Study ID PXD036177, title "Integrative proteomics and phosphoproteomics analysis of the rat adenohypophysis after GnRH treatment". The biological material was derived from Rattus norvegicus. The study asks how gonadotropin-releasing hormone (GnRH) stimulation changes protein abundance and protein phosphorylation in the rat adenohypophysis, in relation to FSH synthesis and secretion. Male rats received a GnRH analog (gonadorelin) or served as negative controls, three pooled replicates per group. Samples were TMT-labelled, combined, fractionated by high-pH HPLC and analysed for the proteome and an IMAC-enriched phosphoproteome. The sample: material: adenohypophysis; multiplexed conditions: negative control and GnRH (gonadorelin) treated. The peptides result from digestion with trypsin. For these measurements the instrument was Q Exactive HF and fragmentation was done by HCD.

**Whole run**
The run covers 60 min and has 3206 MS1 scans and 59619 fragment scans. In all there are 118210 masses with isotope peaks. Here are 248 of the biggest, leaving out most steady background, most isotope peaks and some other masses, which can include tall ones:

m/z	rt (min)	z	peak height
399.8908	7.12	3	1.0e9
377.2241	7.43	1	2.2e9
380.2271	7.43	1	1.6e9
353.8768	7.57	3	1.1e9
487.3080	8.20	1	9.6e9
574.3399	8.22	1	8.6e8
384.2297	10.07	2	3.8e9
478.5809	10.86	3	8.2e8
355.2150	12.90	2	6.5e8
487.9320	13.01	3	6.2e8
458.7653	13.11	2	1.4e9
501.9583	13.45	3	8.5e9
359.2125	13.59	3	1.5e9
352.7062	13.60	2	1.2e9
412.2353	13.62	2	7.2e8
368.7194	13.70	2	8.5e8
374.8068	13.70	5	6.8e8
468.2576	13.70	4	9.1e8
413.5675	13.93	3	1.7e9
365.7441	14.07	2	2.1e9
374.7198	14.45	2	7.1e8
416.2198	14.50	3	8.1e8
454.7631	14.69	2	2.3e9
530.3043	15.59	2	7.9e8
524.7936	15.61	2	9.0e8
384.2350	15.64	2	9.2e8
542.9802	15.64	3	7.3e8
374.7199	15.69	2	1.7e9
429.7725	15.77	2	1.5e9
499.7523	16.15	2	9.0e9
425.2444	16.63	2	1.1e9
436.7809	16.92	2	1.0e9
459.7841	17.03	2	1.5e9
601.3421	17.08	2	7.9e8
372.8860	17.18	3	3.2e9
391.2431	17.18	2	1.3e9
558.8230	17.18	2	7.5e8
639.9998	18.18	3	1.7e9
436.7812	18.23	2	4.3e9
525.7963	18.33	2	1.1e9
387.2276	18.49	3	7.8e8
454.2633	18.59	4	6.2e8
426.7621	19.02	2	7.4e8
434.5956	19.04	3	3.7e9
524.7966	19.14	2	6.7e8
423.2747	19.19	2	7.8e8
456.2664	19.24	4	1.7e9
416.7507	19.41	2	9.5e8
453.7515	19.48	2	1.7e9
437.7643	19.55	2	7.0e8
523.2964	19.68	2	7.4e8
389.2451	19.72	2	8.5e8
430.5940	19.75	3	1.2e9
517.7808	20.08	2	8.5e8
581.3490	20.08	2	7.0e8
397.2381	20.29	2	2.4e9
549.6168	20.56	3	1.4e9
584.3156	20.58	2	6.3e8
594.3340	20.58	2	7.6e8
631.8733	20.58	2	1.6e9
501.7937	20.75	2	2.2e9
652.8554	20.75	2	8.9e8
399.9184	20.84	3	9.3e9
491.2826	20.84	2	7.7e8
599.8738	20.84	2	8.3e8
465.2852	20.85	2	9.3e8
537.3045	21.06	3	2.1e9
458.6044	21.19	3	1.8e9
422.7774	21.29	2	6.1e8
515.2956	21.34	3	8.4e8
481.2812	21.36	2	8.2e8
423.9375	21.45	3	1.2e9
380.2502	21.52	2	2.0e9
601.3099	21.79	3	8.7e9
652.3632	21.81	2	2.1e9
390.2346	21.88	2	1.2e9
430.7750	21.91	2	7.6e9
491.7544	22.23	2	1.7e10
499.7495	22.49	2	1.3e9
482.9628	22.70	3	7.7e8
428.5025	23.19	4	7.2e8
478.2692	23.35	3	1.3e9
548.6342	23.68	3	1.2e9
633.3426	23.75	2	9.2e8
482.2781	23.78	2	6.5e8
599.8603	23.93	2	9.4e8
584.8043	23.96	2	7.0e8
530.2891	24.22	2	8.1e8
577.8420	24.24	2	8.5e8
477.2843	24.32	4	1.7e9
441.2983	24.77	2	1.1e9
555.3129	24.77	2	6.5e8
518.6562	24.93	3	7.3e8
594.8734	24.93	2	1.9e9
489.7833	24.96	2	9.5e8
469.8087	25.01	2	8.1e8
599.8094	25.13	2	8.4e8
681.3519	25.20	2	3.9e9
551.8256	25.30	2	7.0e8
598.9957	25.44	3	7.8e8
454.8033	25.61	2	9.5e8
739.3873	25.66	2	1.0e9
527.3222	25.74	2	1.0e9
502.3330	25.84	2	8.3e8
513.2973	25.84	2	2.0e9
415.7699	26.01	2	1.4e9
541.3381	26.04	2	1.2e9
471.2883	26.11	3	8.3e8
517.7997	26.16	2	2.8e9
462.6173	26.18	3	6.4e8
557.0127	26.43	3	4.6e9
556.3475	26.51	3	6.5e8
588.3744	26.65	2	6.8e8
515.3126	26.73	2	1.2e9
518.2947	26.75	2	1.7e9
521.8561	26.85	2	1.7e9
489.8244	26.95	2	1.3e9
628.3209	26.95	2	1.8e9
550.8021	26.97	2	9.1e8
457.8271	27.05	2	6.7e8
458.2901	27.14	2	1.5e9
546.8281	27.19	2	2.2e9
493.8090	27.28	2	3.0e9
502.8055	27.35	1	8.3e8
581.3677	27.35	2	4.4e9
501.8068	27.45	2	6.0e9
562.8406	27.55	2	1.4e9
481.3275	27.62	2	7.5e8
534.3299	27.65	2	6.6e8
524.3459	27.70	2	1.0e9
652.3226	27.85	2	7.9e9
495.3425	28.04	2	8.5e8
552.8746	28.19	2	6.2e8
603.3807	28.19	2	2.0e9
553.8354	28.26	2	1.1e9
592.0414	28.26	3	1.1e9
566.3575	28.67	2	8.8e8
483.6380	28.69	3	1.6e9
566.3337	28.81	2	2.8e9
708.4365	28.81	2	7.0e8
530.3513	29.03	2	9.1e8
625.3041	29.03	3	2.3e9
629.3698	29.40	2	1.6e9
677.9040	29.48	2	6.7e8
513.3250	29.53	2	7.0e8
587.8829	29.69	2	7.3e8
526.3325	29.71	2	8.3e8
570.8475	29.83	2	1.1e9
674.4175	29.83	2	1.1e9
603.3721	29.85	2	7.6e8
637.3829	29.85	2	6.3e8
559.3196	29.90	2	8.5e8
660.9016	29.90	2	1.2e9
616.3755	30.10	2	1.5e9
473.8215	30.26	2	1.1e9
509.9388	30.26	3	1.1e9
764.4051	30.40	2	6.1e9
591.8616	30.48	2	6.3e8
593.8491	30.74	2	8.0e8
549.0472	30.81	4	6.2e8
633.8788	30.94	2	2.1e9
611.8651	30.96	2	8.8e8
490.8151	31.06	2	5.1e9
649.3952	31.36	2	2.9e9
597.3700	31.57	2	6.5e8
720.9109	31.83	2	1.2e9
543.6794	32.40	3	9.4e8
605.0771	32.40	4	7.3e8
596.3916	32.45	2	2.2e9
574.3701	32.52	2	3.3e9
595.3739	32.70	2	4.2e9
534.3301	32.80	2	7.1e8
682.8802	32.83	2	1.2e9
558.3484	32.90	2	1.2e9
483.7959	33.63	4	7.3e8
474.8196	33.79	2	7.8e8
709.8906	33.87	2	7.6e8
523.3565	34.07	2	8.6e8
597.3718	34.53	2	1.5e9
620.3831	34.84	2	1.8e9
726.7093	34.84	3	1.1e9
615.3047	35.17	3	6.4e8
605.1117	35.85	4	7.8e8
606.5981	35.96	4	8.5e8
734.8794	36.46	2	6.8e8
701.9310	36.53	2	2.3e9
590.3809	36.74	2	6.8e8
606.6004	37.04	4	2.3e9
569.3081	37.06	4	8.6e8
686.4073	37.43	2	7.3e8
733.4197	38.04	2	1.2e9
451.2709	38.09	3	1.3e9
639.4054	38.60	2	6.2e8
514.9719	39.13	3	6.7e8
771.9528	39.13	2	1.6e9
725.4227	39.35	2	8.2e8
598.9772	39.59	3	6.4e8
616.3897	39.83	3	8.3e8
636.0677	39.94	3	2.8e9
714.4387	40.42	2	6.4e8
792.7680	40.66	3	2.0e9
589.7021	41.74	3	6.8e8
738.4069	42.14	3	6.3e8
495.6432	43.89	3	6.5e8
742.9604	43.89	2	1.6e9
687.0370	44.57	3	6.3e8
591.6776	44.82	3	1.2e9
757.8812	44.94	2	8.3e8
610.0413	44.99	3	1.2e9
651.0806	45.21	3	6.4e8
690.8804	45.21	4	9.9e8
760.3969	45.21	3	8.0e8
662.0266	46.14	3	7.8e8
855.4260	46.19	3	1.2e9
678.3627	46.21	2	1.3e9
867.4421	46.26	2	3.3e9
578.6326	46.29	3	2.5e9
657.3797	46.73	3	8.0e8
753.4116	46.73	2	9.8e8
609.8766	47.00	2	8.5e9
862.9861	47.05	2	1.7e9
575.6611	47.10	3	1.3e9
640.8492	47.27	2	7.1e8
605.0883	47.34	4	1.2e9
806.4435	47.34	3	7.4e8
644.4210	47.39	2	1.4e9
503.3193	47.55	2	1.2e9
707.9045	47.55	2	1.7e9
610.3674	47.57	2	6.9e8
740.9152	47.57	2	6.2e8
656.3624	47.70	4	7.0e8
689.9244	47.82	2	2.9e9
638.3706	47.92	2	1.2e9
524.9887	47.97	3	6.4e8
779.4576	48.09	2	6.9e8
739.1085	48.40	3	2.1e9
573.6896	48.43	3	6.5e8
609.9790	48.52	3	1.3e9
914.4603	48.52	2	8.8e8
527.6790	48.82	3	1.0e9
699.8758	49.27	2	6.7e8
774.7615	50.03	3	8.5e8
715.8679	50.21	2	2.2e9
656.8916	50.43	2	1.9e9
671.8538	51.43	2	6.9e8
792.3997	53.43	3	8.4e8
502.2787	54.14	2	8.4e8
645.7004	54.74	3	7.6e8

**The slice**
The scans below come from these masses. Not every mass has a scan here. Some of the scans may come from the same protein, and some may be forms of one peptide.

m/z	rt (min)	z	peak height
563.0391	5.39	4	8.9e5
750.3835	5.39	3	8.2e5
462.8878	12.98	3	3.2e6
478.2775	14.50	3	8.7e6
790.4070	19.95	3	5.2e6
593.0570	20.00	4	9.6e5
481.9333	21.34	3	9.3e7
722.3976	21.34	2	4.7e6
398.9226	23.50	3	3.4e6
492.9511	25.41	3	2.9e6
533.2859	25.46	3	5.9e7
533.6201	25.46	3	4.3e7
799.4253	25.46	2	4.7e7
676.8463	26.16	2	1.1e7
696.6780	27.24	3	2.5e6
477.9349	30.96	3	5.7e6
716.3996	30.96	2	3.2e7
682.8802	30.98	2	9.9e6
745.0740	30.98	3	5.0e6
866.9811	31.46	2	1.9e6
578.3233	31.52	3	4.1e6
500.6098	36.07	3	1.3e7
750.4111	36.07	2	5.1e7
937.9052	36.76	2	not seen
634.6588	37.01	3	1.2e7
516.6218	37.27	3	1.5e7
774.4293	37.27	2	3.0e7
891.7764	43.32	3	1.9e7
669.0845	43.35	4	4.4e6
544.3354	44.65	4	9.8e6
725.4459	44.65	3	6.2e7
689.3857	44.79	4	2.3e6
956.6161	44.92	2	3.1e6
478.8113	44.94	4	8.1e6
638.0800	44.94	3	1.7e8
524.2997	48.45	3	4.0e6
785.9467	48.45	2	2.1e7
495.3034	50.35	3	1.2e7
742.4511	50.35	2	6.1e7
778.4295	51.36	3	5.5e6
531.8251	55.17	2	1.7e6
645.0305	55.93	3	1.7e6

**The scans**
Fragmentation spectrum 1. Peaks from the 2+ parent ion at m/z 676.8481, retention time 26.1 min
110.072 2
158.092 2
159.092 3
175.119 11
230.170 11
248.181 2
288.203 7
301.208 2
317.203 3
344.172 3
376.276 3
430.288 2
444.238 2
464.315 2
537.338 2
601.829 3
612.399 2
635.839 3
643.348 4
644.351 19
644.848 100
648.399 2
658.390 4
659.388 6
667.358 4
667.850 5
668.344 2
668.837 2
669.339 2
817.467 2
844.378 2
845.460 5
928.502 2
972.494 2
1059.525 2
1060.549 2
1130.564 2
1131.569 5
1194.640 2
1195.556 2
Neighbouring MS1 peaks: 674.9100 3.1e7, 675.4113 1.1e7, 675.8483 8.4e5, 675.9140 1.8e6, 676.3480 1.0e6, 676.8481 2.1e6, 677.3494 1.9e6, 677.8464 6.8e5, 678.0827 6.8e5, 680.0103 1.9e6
Top candidate: (+229.16)-SLATNEM(+15.99)WR
Assignment confidence: 65%
Source protein: Single-stranded DNA-binding protein, mitochondrial (Ssbp1, P28042), if the peptide is right
Fragment matches: 158.092 is y1-NH3+ | 159.092 is immonium W | 175.119 is y1+ | 230.170 is tag ion | 317.203 is b1+ | 344.172 is y2-NH3+ | 430.288 is b2+ | 444.238 is y3-CH4SO+ | 644.848 is p-CH4SO++ | 667.850 is p-H2O++ | 668.344 is p-NH3++ | 817.467 is a6+ | 845.460 is b6+ | 972.494 is y8-CH4SO+

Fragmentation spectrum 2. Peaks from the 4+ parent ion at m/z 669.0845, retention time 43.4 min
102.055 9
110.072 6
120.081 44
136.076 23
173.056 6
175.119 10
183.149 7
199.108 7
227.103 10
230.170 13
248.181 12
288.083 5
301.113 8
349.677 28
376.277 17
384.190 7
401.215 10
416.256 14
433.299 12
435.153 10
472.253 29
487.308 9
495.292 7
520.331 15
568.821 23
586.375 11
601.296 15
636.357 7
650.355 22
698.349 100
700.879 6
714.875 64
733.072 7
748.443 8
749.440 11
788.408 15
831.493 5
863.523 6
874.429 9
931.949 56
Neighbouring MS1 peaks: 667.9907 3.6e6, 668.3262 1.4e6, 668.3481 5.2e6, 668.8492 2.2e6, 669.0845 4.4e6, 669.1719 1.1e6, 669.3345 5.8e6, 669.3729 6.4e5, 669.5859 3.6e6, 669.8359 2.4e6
Top candidate: (+229.16)-K(+229.16)EDGTFYEFGDDIPEAPER
Assignment confidence: 99%
Source protein: Asparagine--tRNA ligase, cytoplasmic (Nars1, F1LPV0)
Fragment matches: 102.055 is immonium E | 120.081 is immonium F | 136.076 is immonium Y | 173.056 is int DG | 175.119 is y1+ | 199.108 is int PE-CO | 227.103 is int PE | 230.170 is tag ion | 288.083 is int GDD | 349.677 is y6++ | 384.190 is y3-NH3+ | 401.215 is y3+ | 416.256 is b3++ | 435.153 is int FGDD | 472.253 is y4+ | 495.292 is b5++ | 568.821 is b6++ | 601.296 is y5+ | 650.355 is b7++ | 698.349 is y6+ | 714.875 is b8++ | 788.408 is b9++ | 831.493 is b3+ | 874.429 is b11++ | 931.949 is b12++

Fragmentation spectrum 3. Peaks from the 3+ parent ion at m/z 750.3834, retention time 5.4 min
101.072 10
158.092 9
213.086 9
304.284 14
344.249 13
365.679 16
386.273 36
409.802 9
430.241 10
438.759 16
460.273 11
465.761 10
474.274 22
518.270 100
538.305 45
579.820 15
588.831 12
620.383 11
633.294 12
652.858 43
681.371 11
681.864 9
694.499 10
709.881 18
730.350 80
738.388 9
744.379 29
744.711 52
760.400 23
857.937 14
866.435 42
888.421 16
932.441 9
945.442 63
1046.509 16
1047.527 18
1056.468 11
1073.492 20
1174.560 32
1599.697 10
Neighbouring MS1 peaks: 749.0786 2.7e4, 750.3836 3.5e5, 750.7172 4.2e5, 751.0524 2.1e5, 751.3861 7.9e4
Top candidate: (+229.16)-RPHQQAQTQGGTPDASQGR
Assignment confidence: 99%
Source protein: KIAA1671 homolog (Kiaa1671, A0A0G2JZ88)
Fragment matches: 101.072 is immonium Q | 158.092 is y1-NH3+ | 213.086 is int PD | 365.679 is y7++ | 386.273 is b1+ | 430.241 is b5-NH3++ | 438.759 is b5++ | 465.761 is b6-NH3++ | 474.274 is b6++ | 518.270 is y5+ | 538.305 is b7++ | 579.820 is b8-H2O++ | 588.831 is b8++ | 620.383 is b3+ | 633.294 is y6+ | 652.858 is b9++ | 681.371 is b10++ | 709.881 is b11++ | 730.350 is y7+ | 744.379 is p-H2O+++ | 744.711 is p-NH3+++ | 760.400 is b12++ | 857.937 is b14-NH3++ | 866.435 is b14++ | 888.421 is y9+ | 932.441 is y18++ | 945.442 is y10+ | 1056.468 is y11-NH3+ | 1073.492 is y11+ | 1174.560 is y12+

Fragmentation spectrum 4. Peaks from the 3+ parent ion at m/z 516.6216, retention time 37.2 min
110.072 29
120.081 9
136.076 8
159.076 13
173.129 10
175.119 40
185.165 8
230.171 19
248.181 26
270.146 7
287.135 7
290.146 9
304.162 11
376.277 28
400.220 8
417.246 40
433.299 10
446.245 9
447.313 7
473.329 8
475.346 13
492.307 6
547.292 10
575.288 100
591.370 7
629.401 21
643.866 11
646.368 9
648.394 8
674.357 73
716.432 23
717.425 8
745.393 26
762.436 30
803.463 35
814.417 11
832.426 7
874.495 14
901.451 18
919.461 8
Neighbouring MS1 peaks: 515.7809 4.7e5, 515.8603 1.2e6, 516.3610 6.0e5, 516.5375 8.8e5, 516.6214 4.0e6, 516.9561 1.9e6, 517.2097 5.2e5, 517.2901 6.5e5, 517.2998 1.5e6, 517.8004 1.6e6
Top candidate: (+229.16)-ESEVASSLVLER
Assignment confidence: 99%
Source protein: Single-stranded DNA-binding protein, mitochondrial (Ssbp1, P28042)
Fragment matches: 159.076 is int AS | 175.119 is y1+ | 230.171 is tag ion | 287.135 is y2-NH3+ | 304.162 is y2+ | 400.220 is y3-NH3+ | 417.246 is y3+ | 446.245 is b2+ | 547.292 is a3+ | 575.288 is b3+ | 629.401 is y5+ | 674.357 is b4+ | 716.432 is y6+ | 745.393 is b5+ | 803.463 is y7+ | 814.417 is b6-H2O+ | 832.426 is b6+ | 874.495 is y8+ | 901.451 is b7-H2O+ | 919.461 is b7+

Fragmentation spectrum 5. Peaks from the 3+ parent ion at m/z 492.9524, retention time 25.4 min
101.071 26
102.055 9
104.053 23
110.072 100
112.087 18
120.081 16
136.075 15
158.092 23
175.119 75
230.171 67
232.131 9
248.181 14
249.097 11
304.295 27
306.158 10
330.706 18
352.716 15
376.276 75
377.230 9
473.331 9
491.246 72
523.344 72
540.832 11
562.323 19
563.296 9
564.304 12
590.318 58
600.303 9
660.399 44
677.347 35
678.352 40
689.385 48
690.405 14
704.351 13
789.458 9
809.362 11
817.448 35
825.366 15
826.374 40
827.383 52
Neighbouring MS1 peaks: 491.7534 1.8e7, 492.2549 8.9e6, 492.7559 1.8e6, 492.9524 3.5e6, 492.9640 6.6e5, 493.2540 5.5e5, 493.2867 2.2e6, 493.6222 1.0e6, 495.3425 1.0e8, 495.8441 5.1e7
Top candidate: (+229.16)-TC(+57.02)VVQHFK(+229.16)
Assignment confidence: 99%
Source protein: Ras-related protein Rab-19 (Rab19, Q5M7U5)
Fragment matches: 101.071 is immonium Q | 110.072 is immonium H | 120.081 is immonium F | 230.171 is tag ion | 330.706 is y3++ | 376.276 is y1+ | 491.246 is b2+ | 523.344 is y2+ | 562.323 is a3+ | 590.318 is b3+ | 660.399 is y3+ | 689.385 is b4+ | 817.448 is b5+

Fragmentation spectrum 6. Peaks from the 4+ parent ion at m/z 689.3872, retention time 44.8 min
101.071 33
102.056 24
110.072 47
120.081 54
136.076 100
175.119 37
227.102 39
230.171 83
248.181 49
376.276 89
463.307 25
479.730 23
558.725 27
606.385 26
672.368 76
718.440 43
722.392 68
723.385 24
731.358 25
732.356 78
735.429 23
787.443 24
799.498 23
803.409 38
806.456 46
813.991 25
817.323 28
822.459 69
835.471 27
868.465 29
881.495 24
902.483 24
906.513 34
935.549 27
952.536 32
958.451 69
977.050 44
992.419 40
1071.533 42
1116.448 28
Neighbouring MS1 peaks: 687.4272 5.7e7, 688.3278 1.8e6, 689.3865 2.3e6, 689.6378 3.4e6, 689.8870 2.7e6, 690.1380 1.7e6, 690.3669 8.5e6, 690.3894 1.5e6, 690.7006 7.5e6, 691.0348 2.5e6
Top candidate: (+229.16)-YISEIAITTRPHQIVMPSAIER
Assignment confidence: 90%
Source protein: ubiquitinyl hydrolase 1 (Usp9x, A6JZY9)
Fragment matches: 101.071 is immonium Q | 102.056 is immonium E | 110.072 is immonium H | 136.076 is immonium Y | 175.119 is y1+ | 230.171 is tag ion | 672.368 is y6+ | 722.392 is b4+ | 803.409 is y7+ | 806.456 is b12++ | 835.471 is b5+ | 868.465 is y15++ | 902.483 is y8+ | 906.513 is b6+

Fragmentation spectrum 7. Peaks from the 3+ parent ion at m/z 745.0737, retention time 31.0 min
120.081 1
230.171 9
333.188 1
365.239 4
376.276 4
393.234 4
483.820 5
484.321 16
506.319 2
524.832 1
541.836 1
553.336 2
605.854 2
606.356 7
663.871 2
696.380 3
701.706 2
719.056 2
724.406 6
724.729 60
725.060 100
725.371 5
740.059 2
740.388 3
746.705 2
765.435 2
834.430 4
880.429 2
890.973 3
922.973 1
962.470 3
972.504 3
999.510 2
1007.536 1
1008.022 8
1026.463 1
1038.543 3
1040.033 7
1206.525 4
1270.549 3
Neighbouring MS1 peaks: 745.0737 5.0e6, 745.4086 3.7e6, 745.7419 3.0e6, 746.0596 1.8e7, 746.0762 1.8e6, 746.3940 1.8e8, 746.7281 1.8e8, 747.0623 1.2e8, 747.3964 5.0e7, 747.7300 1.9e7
Top candidate: (+229.16)-EAGYTEFTGPPQK(+229.16)PPR
Assignment confidence: 60%
Source protein: Protein-tyrosine kinase 2-beta (Ptk2b, P70600), if the peptide is right
Fragment matches: 120.081 is immonium F | 230.171 is tag ion | 524.832 is y7++ | 553.336 is y8++ | 880.429 is b6+ | 972.504 is b14-H2O++

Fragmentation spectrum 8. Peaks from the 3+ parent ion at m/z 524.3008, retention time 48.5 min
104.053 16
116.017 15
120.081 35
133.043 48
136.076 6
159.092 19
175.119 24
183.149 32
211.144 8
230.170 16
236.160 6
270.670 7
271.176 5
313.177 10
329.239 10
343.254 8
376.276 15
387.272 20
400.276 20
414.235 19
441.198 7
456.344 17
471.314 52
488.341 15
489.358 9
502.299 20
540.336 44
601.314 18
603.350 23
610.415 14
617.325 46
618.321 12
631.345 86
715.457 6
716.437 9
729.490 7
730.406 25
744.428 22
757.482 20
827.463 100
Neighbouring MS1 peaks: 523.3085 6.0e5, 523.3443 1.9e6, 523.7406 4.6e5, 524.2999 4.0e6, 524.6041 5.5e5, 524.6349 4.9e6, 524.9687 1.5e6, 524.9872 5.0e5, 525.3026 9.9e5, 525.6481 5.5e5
Top candidate: (+229.16)-VAAC(+57.02)LPIDDVLR
Assignment confidence: 99%
Source protein: Protein cereblon (Crbn, Q56AP7)
Fragment matches: 133.043 is immonium C(cam) | 175.119 is y1+ | 183.149 is int LP-CO | 211.144 is int LP | 230.170 is tag ion | 271.176 is y2-NH3+ | 329.239 is b1+ | 387.272 is y3+ | 400.276 is b2+ | 414.235 is y7++ | 441.198 is int PIDD | 471.314 is b3+ | 502.299 is y4+ | 603.350 is a4+ | 617.325 is y5+ | 631.345 is b4+ | 716.437 is a5+ | 730.406 is y6+ | 744.428 is b5+ | 827.463 is y7+

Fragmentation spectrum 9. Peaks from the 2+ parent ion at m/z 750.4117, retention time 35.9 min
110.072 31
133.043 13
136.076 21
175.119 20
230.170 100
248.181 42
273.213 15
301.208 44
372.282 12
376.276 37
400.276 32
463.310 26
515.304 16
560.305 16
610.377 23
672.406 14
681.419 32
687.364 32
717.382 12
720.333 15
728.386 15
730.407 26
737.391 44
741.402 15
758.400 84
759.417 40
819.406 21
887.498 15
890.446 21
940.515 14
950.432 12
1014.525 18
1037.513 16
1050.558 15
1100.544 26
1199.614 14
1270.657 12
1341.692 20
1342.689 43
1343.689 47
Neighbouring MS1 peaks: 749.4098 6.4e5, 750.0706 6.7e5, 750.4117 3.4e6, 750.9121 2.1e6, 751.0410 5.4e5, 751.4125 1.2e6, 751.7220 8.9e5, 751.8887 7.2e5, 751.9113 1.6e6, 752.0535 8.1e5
Top candidate: (+229.16)-AVC(+57.02)C(+57.02)VAFSK(+229.16)
Assignment confidence: 99%
Source protein: Echinoderm microtubule-associated protein-like 2 (Eml2, Q6P6T4)
Fragment matches: 133.043 is immonium C(cam) | 230.170 is tag ion | 273.213 is a1+ | 301.208 is b1+ | 372.282 is a2+ | 376.276 is y1+ | 400.276 is b2+ | 463.310 is y2+ | 560.305 is b3+ | 610.377 is y3+ | 681.419 is y4+ | 720.333 is b4+ | 741.402 is p-H2O++ | 819.406 is b5+ | 890.446 is b6+ | 940.515 is y6+ | 1037.513 is b7+ | 1100.544 is y7+ | 1199.614 is y8+

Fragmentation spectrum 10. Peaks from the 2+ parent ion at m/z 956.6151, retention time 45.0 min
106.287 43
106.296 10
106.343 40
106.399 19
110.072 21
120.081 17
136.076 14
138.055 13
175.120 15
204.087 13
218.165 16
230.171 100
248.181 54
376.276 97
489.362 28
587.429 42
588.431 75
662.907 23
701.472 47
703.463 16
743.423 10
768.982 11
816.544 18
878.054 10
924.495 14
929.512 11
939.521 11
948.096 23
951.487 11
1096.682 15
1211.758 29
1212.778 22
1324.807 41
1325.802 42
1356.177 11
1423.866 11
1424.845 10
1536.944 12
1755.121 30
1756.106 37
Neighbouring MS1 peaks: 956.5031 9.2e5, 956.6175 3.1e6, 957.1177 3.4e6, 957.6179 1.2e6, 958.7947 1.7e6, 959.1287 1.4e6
Top candidate: (+229.16)-K(+229.16)NPQAVLDVLK(+229.16)
Assignment confidence: 99%
Source protein: Serine/threonine-protein kinase PAK 2 (Pak2, Q64303) (or a close relative)
Fragment matches: 230.171 is tag ion | 376.276 is y1+ | 489.362 is y2+ | 587.429 is b1+ | 588.431 is y3+ | 662.907 is b8++ | 701.472 is b2+ | 703.463 is y4+ | 768.982 is b10++ | 816.544 is y5+ | 948.096 is p-NH3++ | 1096.682 is b6+ | 1211.758 is y9+ | 1324.807 is b8+ | 1325.802 is y10+ | 1423.866 is b9+ | 1536.944 is b10+

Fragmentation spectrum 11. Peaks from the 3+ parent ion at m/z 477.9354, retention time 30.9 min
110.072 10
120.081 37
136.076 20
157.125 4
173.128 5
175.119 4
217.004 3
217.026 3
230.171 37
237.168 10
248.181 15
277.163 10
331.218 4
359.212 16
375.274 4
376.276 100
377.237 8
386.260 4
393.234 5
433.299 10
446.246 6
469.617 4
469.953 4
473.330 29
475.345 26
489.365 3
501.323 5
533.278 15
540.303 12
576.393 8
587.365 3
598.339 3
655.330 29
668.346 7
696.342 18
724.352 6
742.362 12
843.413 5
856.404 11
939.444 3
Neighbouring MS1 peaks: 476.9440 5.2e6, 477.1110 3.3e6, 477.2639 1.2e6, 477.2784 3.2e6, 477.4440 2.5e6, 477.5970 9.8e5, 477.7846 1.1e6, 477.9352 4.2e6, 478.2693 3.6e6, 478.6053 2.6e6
Top candidate: (+229.16)-FYDSNTVK(+229.16)
Assignment confidence: 99%
Source protein: Serine/threonine-protein kinase PAK 2 (Pak2, Q64303)
Fragment matches: 120.081 is immonium F | 136.076 is immonium Y | 230.171 is tag ion | 376.276 is y1+ | 377.237 is b1+ | 475.345 is y2+ | 540.303 is b2+ | 576.393 is y3+ | 655.330 is b3+ | 724.352 is b4-H2O+ | 742.362 is b4+ | 856.404 is b5+ | 939.444 is b6-H2O+

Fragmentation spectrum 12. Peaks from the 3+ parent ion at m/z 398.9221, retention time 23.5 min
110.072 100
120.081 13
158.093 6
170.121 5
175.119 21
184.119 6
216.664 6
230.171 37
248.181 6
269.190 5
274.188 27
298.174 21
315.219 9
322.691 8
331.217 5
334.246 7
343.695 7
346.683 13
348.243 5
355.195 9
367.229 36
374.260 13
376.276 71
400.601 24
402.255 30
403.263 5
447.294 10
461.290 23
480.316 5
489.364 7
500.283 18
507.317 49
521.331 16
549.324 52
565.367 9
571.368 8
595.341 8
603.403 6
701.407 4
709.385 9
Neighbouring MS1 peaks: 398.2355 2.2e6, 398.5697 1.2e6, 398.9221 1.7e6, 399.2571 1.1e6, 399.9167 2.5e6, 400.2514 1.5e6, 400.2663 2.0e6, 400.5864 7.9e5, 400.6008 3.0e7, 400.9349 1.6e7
Top candidate: (+229.16)-RPVIPEVR
Assignment confidence: 90%
Source protein: Unc-79 homolog, NALCN channel complex subunit (Unc79, A0A8I5ZNV0)
Fragment matches: 158.093 is y1-NH3+ | 175.119 is y1+ | 230.171 is tag ion | 274.188 is y2+ | 348.243 is b4++ | 461.290 is b6++ | 500.283 is y4+ | 565.367 is b3-NH3+

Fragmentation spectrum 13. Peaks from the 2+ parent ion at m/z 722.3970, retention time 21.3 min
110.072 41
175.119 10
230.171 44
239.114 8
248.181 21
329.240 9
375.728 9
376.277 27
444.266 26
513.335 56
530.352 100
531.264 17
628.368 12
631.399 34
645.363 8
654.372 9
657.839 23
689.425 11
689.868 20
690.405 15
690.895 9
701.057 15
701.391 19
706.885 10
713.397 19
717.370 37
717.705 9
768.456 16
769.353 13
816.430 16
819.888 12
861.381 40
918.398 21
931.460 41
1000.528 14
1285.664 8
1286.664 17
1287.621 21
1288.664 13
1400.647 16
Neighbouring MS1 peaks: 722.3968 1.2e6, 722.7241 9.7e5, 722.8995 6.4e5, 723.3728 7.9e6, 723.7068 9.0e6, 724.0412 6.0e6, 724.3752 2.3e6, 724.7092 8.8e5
Top candidate: (+229.16)-VDGLSDDHK(+229.16)
Assignment confidence: 99%
Source protein: Ras-related GTP-binding protein (Rragc, A0ABK0LH83)
Fragment matches: 110.072 is immonium H | 230.171 is tag ion | 329.240 is b1+ | 376.277 is y1+ | 444.266 is b2+ | 513.335 is y2+ | 628.368 is y3+ | 713.397 is p-H2O++ | 816.430 is b6+ | 931.460 is b7+ | 1000.528 is y7+
Probable co-eluting peptide: (+229.16)-GEDASGDGPGSQLHTPGK(+229.16), charge 3, m/z 723.37; its peaks: 530.352 is y3+ | 531.264 is b3+ | 631.399 is y4+ | 768.456 is y5+ | 861.381 is b7+ | 918.398 is b8+ | 1400.647 is b13+

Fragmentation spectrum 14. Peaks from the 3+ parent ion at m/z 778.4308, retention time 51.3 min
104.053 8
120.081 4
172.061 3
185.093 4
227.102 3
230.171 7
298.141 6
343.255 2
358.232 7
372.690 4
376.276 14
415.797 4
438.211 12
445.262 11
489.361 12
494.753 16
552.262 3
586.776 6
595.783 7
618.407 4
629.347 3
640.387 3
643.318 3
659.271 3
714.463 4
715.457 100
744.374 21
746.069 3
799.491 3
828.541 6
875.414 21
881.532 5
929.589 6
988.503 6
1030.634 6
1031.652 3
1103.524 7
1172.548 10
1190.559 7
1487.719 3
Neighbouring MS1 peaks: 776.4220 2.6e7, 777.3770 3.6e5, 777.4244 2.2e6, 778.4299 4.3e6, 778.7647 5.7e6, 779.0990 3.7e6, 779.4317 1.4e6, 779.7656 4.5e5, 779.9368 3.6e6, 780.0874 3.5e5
Top candidate: (+229.16)-GSAPSDMLDSLTTIPELK(+229.16)
Assignment confidence: 99%
Source protein: FERM domain containing kindlin 3 (Fermt3, B2GVB9)
Fragment matches: 104.053 is immonium M | 185.093 is int PS | 227.102 is int PE | 230.171 is tag ion | 358.232 is y4++ | 376.276 is y1+ | 445.262 is b3+ | 489.361 is y2+ | 618.407 is y3+ | 629.347 is b5+ | 659.271 is int PSDMLD | 715.457 is y4+ | 744.374 is b6+ | 828.541 is y5+ | 875.414 is b7+ | 929.589 is y6+ | 988.503 is b8+ | 1030.634 is y7+ | 1103.524 is b9+ | 1172.548 is b10-H2O+ | 1190.559 is b10+ | 1487.719 is b13-H2O+

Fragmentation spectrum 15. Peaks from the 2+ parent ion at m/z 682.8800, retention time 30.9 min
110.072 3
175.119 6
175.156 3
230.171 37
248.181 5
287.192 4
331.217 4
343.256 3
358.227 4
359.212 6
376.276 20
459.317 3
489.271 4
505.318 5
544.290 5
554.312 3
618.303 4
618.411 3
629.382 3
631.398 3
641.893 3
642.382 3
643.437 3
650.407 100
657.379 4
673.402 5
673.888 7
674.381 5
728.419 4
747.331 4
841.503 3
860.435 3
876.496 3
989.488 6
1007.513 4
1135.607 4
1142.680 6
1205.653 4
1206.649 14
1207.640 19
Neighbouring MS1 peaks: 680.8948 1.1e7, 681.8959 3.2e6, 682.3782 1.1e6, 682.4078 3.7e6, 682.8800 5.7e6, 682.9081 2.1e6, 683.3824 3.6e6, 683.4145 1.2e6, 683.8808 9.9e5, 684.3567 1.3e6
Top candidate: (+229.16)-GAMEELEK(+229.16)
Assignment confidence: 99%
Source protein: Mothers against decapentaplegic homolog 5 (Smad5, Q9R1V3) (or a close relative)
Fragment matches: 230.171 is tag ion | 287.192 is b1+ | 358.227 is b2+ | 376.276 is y1+ | 489.271 is b3+ | 505.318 is y2+ | 618.303 is b4+ | 618.411 is y3+ | 860.435 is b6+ | 876.496 is y5+ | 989.488 is b7+ | 1007.513 is y6+

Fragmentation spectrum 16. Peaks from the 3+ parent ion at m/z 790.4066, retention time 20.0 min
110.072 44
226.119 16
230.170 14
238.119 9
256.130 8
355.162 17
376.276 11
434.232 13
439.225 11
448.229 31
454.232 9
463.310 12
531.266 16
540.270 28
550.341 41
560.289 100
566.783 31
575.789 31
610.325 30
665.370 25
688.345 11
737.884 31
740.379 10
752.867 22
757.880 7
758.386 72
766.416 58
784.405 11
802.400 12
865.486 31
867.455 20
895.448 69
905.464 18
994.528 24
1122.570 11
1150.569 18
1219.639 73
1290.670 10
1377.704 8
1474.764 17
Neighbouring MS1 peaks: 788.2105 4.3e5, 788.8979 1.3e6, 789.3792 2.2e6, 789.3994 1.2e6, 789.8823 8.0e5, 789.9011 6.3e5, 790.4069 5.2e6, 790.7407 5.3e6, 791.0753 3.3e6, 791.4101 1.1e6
Top candidate: (+229.16)-SQDPTHPSAPQEVTDSSK(+229.16)
Assignment confidence: 99%
Source protein: Protein phosphatase 6, regulatory subunit 1 (Ppp6r1, A0ABK0LTU6)
Fragment matches: 110.072 is immonium H | 226.119 is int PQ | 230.170 is tag ion | 238.119 is int PSA-H2O | 256.130 is int PSA | 355.162 is int PQE | 376.276 is y1+ | 439.225 is b6-H2O++ | 448.229 is b6++ | 454.232 is int PQEV | 463.310 is y2+ | 531.266 is b8-H2O++ | 540.270 is b8++ | 550.341 is y3+ | 560.289 is b3+ | 566.783 is b9-H2O++ | 575.789 is b9++ | 610.325 is y9++ | 665.370 is y4+ | 688.345 is b11++ | 737.884 is y12++ | 740.379 is b5-H2O+ | 752.867 is b12++ | 758.386 is b5+ | 766.416 is y5+ | 784.405 is p-H2O+++ | 802.400 is b13++ | 865.486 is y6+ | 867.455 is a6+ | 895.448 is b6+ | 905.464 is y15++ | 994.528 is y7+ | 1122.570 is a9+ | 1150.569 is b9+ | 1219.639 is y9+ | 1290.670 is y10+ | 1377.704 is y11+ | 1474.764 is y12+

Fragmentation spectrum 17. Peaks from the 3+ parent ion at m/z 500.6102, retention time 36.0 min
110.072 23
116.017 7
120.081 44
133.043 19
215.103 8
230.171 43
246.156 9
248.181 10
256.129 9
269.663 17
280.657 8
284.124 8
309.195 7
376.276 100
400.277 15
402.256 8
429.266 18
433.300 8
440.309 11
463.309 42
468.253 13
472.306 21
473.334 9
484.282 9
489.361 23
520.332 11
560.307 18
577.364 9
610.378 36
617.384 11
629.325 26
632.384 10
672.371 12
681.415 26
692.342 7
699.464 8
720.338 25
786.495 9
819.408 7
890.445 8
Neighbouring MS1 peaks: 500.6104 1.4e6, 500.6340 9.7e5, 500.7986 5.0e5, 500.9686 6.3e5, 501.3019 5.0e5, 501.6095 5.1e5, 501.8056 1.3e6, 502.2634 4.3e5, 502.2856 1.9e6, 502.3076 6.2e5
The same neutral mass as scan 9, in a different charge state and at about the same time. The peaks in common include that scan's b3+, b4+, b5+, b6+, y1+, y2+, y3+ and y4+.
Top candidate: (+229.16)-AVC(+57.02)C(+57.02)VAFSK(+229.16)
Assignment confidence: 99%
Source protein: Echinoderm microtubule-associated protein-like 2 (Eml2, Q6P6T4)
Fragment matches: 120.081 is immonium F | 133.043 is immonium C(cam) | 230.171 is tag ion | 376.276 is y1+ | 400.277 is b2+ | 463.309 is y2+ | 560.307 is b3+ | 610.378 is y3+ | 681.415 is y4+ | 692.342 is a4+ | 720.338 is b4+ | 819.408 is b5+ | 890.445 is b6+

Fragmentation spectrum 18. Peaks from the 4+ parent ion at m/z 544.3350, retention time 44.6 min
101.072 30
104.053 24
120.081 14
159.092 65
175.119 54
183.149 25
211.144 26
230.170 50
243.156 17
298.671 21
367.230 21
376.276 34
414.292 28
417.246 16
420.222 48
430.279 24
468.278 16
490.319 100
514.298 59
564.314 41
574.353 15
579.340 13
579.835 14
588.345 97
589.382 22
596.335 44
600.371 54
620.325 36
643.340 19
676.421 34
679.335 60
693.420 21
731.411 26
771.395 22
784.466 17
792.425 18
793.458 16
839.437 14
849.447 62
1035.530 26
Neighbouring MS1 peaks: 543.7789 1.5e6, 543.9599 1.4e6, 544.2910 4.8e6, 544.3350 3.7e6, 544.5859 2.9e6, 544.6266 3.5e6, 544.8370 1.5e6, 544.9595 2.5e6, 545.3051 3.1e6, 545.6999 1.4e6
Top candidate: (+229.16)-EFNPTK(+229.16)PLLSVNK(+229.16)
Assignment confidence: 99%
Source protein: Ataxin 2-like (Atxn2l, A0A0G2JYE0)
Fragment matches: 120.081 is immonium F | 230.170 is tag ion | 376.276 is y1+ | 490.319 is y2+ | 579.340 is b6-H2O++ | 579.835 is b6-NH3++ | 588.345 is b6++ | 589.382 is y3+ | 620.325 is b3+ | 676.421 is y4+ | 693.420 is b8++ | 784.466 is b10-H2O++
Probable co-eluting peptide: (+229.16)-HTQWGIDFLER, charge 3, m/z 544.29; its peaks: 175.119 is y1+ | 417.246 is y3+ | 468.278 is b2+ | 564.314 is y4+ | 596.335 is b3+ | 792.425 is y6+ | 839.437 is b5+ | 849.447 is y7+ | 1035.530 is y8+

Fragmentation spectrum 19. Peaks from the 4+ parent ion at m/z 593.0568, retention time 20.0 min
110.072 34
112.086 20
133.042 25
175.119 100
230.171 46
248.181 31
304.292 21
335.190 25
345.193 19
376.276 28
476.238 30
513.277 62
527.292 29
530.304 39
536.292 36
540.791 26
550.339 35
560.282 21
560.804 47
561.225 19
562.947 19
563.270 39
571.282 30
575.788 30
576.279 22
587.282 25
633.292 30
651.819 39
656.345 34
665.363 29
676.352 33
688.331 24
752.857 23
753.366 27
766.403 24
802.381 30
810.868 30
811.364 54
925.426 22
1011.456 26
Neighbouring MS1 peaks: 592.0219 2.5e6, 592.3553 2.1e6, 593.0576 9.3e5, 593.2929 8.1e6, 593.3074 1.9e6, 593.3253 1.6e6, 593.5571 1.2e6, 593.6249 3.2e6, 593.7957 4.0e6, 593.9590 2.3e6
Same neutral mass as scan 16, at another charge and at about the same time. The peaks in common include that scan's b9++, b11++, b12++, b13++, y1+, y3+, y4+ and y5+.
Top candidate: (+229.16)-SQDPTHPSAPQEVTDSSK(+229.16)
Assignment confidence: 90%
Source protein: Protein phosphatase 6, regulatory subunit 1 (Ppp6r1, A0ABK0LTU6)
Fragment matches: 110.072 is immonium H | 376.276 is y1+ | 550.339 is y3+ | 560.282 is b3+ | 575.788 is b9++ | 665.363 is y4+ | 688.331 is b11++ | 752.857 is b12++ | 766.403 is y5+ | 802.381 is b13++

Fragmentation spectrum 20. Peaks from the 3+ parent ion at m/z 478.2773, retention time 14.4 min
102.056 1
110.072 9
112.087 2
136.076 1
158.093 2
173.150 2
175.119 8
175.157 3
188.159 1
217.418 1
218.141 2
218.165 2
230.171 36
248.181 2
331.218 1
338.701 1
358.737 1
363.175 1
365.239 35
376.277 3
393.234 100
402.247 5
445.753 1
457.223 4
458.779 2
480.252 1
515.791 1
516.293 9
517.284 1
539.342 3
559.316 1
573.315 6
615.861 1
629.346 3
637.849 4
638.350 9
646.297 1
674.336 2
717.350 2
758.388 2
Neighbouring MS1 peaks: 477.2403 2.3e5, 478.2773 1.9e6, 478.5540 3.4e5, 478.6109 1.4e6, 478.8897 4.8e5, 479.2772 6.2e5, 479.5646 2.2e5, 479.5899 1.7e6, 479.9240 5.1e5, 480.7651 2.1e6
Top candidate: (+229.16)-K(+229.16)EAEDNLR
Assignment confidence: 45%
Next best: (+229.16)-K(+229.16)EAEDNIR - 45%
Leucine and isoleucine cannot be told apart here.
Source protein: Asparagine--tRNA ligase, cytoplasmic (Nars1, F1LPV0)
Fragment matches for the leading candidate: 102.056 is immonium E | 112.087 is immonium R-NH3 | 158.093 is y1-NH3+ | 175.119 is y1+ | 230.171 is tag ion | 358.737 is b2++ | 402.247 is y3+ | 458.779 is b4++ | 516.293 is b5++ | 573.315 is b6++ | 717.350 is y6+

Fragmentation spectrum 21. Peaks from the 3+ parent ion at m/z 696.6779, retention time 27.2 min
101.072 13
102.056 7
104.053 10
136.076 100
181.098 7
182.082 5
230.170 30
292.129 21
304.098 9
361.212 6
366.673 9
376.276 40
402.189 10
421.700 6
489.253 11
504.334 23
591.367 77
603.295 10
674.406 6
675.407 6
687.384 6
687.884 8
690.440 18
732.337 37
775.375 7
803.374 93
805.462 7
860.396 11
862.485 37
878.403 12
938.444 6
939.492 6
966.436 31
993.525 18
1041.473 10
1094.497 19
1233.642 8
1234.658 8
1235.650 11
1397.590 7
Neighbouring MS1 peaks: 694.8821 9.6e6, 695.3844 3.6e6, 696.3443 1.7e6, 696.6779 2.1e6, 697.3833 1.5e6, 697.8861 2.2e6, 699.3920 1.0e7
Top candidate: (+229.16)-SGDNEAYQMGDVSQK(+229.16) as its M+1 isotope
Assignment confidence: 99%
Source protein: Single-stranded DNA-binding protein, mitochondrial (Ssbp1, P28042)
Fragment matches: 101.072 is immonium Q | 102.056 is immonium E | 104.053 is immonium M | 136.076 is immonium Y | 230.170 is tag ion | 292.129 is int YQ | 304.098 is int MGD | 376.276 is y1+ | 489.253 is b3+ | 504.334 is y2+ | 591.367 is y3+ | 603.295 is b4+ | 690.440 is y4+ | 732.337 is b5+ | 775.375 is a6+ | 803.374 is b6+ | 805.462 is y5+ | 862.485 is y6+ | 938.444 is a7+ | 966.436 is b7+ | 993.525 is y7+ | 1094.497 is b8+ | 1397.590 is b11+

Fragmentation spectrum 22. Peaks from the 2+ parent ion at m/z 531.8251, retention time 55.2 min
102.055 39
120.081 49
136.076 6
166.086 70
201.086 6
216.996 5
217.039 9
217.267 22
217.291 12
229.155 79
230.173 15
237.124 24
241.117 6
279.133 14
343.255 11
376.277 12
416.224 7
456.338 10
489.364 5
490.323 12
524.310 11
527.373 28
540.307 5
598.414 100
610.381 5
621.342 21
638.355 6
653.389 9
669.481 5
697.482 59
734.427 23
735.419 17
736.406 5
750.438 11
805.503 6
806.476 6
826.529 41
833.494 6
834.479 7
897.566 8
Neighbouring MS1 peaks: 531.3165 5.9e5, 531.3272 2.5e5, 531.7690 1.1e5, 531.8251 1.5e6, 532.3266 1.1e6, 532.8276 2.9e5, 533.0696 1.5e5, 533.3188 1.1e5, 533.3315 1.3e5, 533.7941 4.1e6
Top candidate: (+229.16)-LLAAVEAF
Assignment confidence: 99%
Source protein: Calcium homeostasis endoplasmic reticulum protein (Cherp, D3ZAX5)
Fragment matches: 102.055 is immonium E | 120.081 is immonium F | 166.086 is y1+ | 201.086 is int EA | 237.124 is y2+ | 343.255 is b1+ | 456.338 is b2+ | 527.373 is b3+ | 598.414 is b4+ | 697.482 is b5+ | 826.529 is b6+ | 897.566 is b7+

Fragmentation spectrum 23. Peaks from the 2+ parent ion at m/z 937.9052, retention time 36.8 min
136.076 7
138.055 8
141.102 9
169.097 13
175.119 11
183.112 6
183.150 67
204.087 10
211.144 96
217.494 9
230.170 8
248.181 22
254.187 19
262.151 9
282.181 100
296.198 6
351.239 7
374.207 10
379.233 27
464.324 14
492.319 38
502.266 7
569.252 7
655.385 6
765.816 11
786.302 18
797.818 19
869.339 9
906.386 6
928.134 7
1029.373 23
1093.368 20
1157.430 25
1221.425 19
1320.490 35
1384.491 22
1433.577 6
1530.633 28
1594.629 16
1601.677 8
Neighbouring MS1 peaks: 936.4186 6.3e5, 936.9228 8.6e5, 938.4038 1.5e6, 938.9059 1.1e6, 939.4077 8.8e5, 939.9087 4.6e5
Top candidate: unknown

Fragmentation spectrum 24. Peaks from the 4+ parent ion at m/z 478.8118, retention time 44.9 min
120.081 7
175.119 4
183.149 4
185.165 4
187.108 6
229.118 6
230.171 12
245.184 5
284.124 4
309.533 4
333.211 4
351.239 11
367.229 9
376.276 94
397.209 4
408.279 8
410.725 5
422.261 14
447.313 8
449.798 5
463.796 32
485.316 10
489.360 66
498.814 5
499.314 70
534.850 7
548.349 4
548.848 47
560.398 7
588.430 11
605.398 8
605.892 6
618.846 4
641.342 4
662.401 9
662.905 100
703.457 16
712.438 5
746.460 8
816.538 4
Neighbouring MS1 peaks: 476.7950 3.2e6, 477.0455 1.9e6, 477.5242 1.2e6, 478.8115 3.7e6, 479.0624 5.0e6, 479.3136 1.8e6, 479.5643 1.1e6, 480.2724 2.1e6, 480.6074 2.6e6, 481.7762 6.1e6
The same neutral mass as scan 10, in a different charge state and at about the same time. Shared peaks include scan 10's b8++, y1+, y2+, y3+, y4+ and y5+.
Top candidate: (+229.16)-K(+229.16)NPQAVLDVLK(+229.16)
Assignment confidence: 99%
Source protein: Serine/threonine-protein kinase PAK 2 (Pak2, Q64303) (or a close relative)
Fragment matches: 229.118 is int LD | 230.171 is tag ion | 245.184 is y2++ | 351.239 is b2++ | 376.276 is y1+ | 449.798 is y6-NH3++ | 463.796 is b4++ | 485.316 is y7-NH3++ | 489.360 is y2+ | 499.314 is b5++ | 548.848 is b6++ | 588.430 is y3+ | 662.905 is b8++ | 703.457 is y4+ | 712.438 is b9++ | 816.538 is y5+

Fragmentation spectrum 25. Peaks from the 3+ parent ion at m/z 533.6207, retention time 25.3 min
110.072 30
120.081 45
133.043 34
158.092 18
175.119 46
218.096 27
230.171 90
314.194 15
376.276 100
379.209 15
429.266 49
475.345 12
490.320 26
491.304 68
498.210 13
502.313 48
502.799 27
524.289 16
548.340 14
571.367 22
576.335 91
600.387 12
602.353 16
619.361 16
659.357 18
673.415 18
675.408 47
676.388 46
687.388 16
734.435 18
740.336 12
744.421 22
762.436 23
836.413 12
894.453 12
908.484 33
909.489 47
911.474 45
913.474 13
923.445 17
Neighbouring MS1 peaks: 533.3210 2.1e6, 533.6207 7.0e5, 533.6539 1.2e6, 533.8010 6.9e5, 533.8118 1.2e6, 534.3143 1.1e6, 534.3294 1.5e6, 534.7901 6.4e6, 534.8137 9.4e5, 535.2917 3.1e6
Top candidate: (+229.16)-AQFVSC(+57.02)GQDK(+229.16) as its M+1 isotope
Assignment confidence: 99%
Source protein: Echinoderm microtubule-associated protein-like 2 (Eml2, Q6P6T4)
Fragment matches: 120.081 is immonium F | 133.043 is immonium C(cam) | 230.171 is tag ion | 376.276 is y1+ | 429.266 is b2+ | 491.304 is y2+ | 548.340 is a3+ | 576.335 is b3+ | 619.361 is y3+ | 659.357 is y4-NH3+ | 675.408 is b4+ | 676.388 is y4+ | 744.421 is b5-H2O+ | 762.436 is b5+ | 836.413 is y5+ | 923.445 is y6+

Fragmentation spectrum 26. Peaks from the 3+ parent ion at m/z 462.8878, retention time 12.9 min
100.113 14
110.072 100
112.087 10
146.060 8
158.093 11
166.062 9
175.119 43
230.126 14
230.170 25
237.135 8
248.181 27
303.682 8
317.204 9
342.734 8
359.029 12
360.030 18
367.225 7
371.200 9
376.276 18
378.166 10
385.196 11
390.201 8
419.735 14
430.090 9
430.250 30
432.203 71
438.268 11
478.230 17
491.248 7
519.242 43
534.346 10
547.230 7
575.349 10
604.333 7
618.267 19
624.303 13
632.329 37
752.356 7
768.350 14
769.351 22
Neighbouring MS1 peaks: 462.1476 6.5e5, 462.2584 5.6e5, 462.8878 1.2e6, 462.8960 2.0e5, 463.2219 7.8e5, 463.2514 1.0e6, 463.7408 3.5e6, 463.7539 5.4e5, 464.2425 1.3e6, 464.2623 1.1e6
Top candidate: (+229.16)-C(+57.02)EIHADPC(+57.02)R
Assignment confidence: 99%
Source protein: Crumbs cell polarity complex component 2 (Crb2, A0ABK0L9U0)
Fragment matches: 110.072 is immonium H | 112.087 is immonium R-NH3 | 158.093 is y1-NH3+ | 175.119 is y1+ | 230.170 is tag ion | 378.166 is y6++ | 385.196 is b4++ | 390.201 is b1+ | 432.203 is y3+ | 478.230 is b6++ | 491.248 is a2+ | 519.242 is b2+ | 547.230 is y4+ | 604.333 is a3+ | 618.267 is y5+ | 632.329 is b3+

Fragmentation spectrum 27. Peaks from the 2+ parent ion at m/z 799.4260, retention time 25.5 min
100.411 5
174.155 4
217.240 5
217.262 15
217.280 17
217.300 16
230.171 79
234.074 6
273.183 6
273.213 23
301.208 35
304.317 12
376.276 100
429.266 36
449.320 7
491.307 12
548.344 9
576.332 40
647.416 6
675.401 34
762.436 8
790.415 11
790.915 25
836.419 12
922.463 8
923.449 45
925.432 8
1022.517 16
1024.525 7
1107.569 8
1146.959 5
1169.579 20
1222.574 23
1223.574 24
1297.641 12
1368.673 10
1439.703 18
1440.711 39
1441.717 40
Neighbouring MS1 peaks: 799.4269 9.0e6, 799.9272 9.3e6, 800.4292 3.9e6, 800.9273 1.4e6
Top candidate: (+229.16)-AQFVSC(+57.02)GQDK(+229.16)
Assignment confidence: 99%
Source protein: Echinoderm microtubule-associated protein-like 2 (Eml2, Q6P6T4)
Fragment matches: 230.171 is tag ion | 273.213 is a1+ | 301.208 is b1+ | 376.276 is y1+ | 429.266 is b2+ | 491.307 is y2+ | 548.344 is a3+ | 576.332 is b3+ | 675.401 is b4+ | 762.436 is b5+ | 790.415 is p-H2O++ | 790.915 is p-NH3++ | 836.419 is y5+ | 922.463 is b6+ | 923.449 is y6+ | 1022.517 is y7+ | 1169.579 is y8+ | 1222.574 is b9+ | 1223.574 is b9+ 13C | 1297.641 is y9+

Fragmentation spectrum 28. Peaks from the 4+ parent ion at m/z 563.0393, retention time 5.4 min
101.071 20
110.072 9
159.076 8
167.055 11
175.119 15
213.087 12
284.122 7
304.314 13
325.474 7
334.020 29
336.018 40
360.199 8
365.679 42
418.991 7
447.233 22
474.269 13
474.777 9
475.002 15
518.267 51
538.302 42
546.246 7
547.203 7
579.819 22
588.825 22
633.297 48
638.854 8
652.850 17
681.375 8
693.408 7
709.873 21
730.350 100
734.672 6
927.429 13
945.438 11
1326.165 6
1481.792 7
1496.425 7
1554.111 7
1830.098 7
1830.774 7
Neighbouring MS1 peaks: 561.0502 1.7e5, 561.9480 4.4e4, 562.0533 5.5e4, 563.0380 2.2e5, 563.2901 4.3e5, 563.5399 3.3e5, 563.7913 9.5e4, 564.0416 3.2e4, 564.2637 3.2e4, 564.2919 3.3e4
Same neutral mass as scan 3, in a different charge state and at about the same time. Recurring here: scan 3's b9++, b10++, b11++, y5+, y6+, y7+, y7++ and y10+.
Top candidate: (+229.16)-RPHQQAQTQGGTPDASQGR
Assignment confidence: 99%
Source protein: KIAA1671 homolog (Kiaa1671, A0A0G2JZ88)
Fragment matches: 101.071 is immonium Q | 110.072 is immonium H | 159.076 is int GT | 175.119 is y1+ | 213.087 is int PD | 284.122 is int PDA | 360.199 is y3+ | 365.679 is y7++ | 447.233 is y4+ | 474.269 is b6++ | 518.267 is y5+ | 538.302 is b7++ | 579.819 is b8-H2O++ | 588.825 is b8++ | 633.297 is y6+ | 652.850 is b9++ | 681.375 is b10++ | 709.873 is b11++ | 730.350 is y7+ | 927.429 is y10-H2O+ | 945.438 is y10+

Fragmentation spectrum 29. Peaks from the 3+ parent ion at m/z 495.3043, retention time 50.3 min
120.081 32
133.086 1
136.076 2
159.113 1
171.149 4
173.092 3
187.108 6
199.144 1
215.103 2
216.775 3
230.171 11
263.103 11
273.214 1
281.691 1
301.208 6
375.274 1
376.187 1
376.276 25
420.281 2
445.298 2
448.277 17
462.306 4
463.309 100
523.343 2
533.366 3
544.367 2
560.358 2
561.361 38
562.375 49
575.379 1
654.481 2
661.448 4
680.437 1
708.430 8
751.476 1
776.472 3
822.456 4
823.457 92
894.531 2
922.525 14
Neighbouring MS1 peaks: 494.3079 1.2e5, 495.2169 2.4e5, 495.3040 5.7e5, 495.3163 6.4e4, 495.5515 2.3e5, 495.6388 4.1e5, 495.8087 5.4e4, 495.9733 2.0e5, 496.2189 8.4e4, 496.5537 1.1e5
Top candidate: (+229.16)-AFLFDVVSK(+229.16)
Assignment confidence: 99%
Source protein: Ras-related GTP-binding protein (Rragc, A0ABK0LH83)
Fragment matches: 120.081 is immonium F | 159.113 is int VS-CO | 171.149 is int VV-CO | 187.108 is int VS | 199.144 is int VV | 215.103 is int DV | 230.171 is tag ion | 263.103 is int FD | 273.214 is a1+ | 281.691 is y3++ | 301.208 is b1+ | 376.187 is int LFD | 376.276 is y1+ | 420.281 is a2+ | 445.298 is y2-H2O+ | 448.277 is b2+ | 463.309 is y2+ | 533.366 is a3+ | 544.367 is y3-H2O+ | 561.361 is b3+ | 562.375 is y3+ | 661.448 is y4+ | 680.437 is a4+ | 708.430 is b4+ | 776.472 is y5+ | 823.457 is b5+ | 894.531 is a6+ | 922.525 is b6+

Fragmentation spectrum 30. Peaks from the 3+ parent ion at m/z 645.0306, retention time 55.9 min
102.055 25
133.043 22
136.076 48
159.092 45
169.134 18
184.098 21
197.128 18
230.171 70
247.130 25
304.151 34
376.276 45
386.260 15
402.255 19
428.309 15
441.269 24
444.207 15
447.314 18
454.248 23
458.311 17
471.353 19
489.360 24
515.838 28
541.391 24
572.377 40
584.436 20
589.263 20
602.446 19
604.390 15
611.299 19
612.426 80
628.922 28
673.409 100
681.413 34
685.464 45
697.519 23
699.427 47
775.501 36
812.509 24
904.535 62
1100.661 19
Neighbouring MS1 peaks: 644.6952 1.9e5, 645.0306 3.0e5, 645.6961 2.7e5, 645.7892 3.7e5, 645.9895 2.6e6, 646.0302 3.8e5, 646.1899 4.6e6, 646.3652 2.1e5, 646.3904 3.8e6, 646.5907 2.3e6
Top candidate: none found

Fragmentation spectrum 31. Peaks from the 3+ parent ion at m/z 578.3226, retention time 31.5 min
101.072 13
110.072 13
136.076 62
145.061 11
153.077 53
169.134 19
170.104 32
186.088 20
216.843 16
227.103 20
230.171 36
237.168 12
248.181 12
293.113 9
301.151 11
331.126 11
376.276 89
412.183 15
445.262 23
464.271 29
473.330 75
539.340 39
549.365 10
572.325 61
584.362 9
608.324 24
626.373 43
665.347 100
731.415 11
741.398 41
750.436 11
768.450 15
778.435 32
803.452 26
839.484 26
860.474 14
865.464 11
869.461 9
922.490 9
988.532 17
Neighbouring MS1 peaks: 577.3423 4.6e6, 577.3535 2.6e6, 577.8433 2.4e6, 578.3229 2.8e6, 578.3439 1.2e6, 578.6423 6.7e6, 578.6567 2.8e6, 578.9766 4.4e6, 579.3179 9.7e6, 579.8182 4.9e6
Top candidate: (+229.16)-DVQPVAYEEPK(+229.16)
Assignment confidence: 99%
Source protein: Mothers against decapentaplegic homolog 5 (Smad5, Q9R1V3)
Fragment matches: 101.072 is immonium Q | 136.076 is immonium Y | 230.171 is tag ion | 237.168 is y2++ | 376.276 is y1+ | 473.330 is y2+ | 572.325 is b3+ | 584.362 is y3-H2O+ | 731.415 is y4+ | 750.436 is b5-H2O+ | 768.450 is b5+ | 839.484 is b6+
Probable co-eluting peptide: (+229.16)-GSAYGLSGADSYK(+229.16), charge 3, m/z 578.64; its peaks: 445.262 is b3+ | 539.340 is y2+ | 608.324 is b4+ | 626.373 is y3+ | 665.347 is b5+ | 741.398 is y4+ | 778.435 is b6+ | 865.464 is b7+ | 869.461 is y6+ | 922.490 is b8+

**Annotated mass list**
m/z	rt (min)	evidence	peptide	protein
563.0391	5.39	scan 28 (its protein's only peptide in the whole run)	(+229.16)-RPHQQAQTQGGTPDASQGR	KIAA1671 homolog (A0A0G2JZ88) (rests on one peptide)
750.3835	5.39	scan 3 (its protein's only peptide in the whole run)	(+229.16)-RPHQQAQTQGGTPDASQGR	KIAA1671 homolog (A0A0G2JZ88) (rests on one peptide)
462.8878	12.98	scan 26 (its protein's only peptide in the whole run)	(+229.16)-C(+57.02)EIHADPC(+57.02)R	Crb2 (rests on one peptide)
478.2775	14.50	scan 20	(+229.16)-K(+229.16)EAEDNLR (I or L uncertain)	Nars1
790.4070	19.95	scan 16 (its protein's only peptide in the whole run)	(+229.16)-SQDPTHPSAPQEVTDSSK(+229.16)	Ppp6r1 (rests on one peptide)
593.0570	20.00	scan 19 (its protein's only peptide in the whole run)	(+229.16)-SQDPTHPSAPQEVTDSSK(+229.16)	Ppp6r1 (rests on one peptide)
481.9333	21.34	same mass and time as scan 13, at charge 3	(+229.16)-VDGLSDDHK(+229.16)	Rragc
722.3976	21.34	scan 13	(+229.16)-VDGLSDDHK(+229.16)	Rragc
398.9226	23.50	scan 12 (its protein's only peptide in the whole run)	(+229.16)-RPVIPEVR	Unc79 (rests on one peptide)
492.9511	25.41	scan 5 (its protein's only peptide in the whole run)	(+229.16)-TC(+57.02)VVQHFK(+229.16)	Rab19 (rests on one peptide)
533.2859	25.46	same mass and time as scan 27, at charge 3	(+229.16)-AQFVSC(+57.02)GQDK(+229.16)	Eml2
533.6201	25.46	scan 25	(+229.16)-AQFVSC(+57.02)GQDK(+229.16) as its M+1 isotope	Eml2
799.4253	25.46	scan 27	(+229.16)-AQFVSC(+57.02)GQDK(+229.16)	Eml2
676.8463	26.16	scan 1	(+229.16)-SLATNEM(+15.99)WR (uncertain)	Ssbp1, if the peptide is right
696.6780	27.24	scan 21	(+229.16)-SGDNEAYQMGDVSQK(+229.16) as its M+1 isotope	Ssbp1
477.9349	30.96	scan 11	(+229.16)-FYDSNTVK(+229.16)	Pak2
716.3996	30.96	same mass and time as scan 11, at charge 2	(+229.16)-FYDSNTVK(+229.16)	Pak2
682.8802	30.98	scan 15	(+229.16)-GAMEELEK(+229.16)	Smad5 (or a close relative)
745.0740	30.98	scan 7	(+229.16)-EAGYTEFTGPPQK(+229.16)PPR (uncertain)	Ptk2b, if the peptide is right
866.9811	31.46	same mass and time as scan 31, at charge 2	(+229.16)-DVQPVAYEEPK(+229.16)	Smad5
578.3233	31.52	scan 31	(+229.16)-DVQPVAYEEPK(+229.16)	Smad5
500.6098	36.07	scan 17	(+229.16)-AVC(+57.02)C(+57.02)VAFSK(+229.16)	Eml2
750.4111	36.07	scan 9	(+229.16)-AVC(+57.02)C(+57.02)VAFSK(+229.16)	Eml2
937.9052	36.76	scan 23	unknown	-
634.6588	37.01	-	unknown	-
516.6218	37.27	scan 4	(+229.16)-ESEVASSLVLER	Ssbp1
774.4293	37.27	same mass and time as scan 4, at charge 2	(+229.16)-ESEVASSLVLER	Ssbp1
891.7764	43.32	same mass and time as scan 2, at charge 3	(+229.16)-K(+229.16)EDGTFYEFGDDIPEAPER	Nars1
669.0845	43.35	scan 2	(+229.16)-K(+229.16)EDGTFYEFGDDIPEAPER	Nars1
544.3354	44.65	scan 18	(+229.16)-EFNPTK(+229.16)PLLSVNK(+229.16)	Atxn2l
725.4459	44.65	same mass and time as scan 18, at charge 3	(+229.16)-EFNPTK(+229.16)PLLSVNK(+229.16)	Atxn2l
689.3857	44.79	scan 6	(+229.16)-YISEIAITTRPHQIVMPSAIER	Usp9x
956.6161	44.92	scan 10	(+229.16)-K(+229.16)NPQAVLDVLK(+229.16)	Pak2 (or a close relative)
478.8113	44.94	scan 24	(+229.16)-K(+229.16)NPQAVLDVLK(+229.16)	Pak2 (or a close relative)
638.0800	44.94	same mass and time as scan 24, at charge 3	(+229.16)-K(+229.16)NPQAVLDVLK(+229.16)	Pak2 (or a close relative)
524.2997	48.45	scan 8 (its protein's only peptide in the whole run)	(+229.16)-VAAC(+57.02)LPIDDVLR	Crbn (rests on one peptide)
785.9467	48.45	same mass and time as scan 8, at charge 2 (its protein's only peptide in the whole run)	(+229.16)-VAAC(+57.02)LPIDDVLR	Crbn (rests on one peptide)
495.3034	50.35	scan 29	(+229.16)-AFLFDVVSK(+229.16)	Rragc
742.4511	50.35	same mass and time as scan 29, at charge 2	(+229.16)-AFLFDVVSK(+229.16)	Rragc
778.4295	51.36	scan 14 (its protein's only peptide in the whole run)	(+229.16)-GSAPSDMLDSLTTIPELK(+229.16)	Fermt3 (rests on one peptide)
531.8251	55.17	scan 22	(+229.16)-LLAAVEAF	Cherp
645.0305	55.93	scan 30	unknown	-

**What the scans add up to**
- Scans 2 and 20: 2 peptides of Asparagine--tRNA ligase, cytoplasmic (Nars1, F1LPV0). These scans cover residues 94-101 and 418-436 of its 559 residues.
- Scans 4 and 21: 2 peptides of Single-stranded DNA-binding protein, mitochondrial (Ssbp1, P28042). These scans cover residues 17-28 and 67-81 of its 151 residues. Scan 1 may belong here too.
- Scans 9, 17, 25 and 27: 2 peptides of Echinoderm microtubule-associated protein-like 2 (Eml2, Q6P6T4). These scans cover residues 161-169 and 390-399 of its 649 residues.
- Scans 10, 11 and 24: 2 peptides of Serine/threonine-protein kinase PAK 2 (Pak2, Q64303). These scans cover residues 118-136 of its 524 residues. 1 of the peptides could also come from a close relative.
- Scans 13 and 29: 2 peptides of Ras-related GTP-binding protein (Rragc, A0ABK0LH83). These scans cover residues 214-222 and 293-301 of its 433 residues.
- Scans 15 and 31: 2 peptides of Mothers against decapentaplegic homolog 5 (Smad5, Q9R1V3). These scans cover residues 47-54 and 259-269 of its 465 residues. 1 of the peptides could also come from a close relative.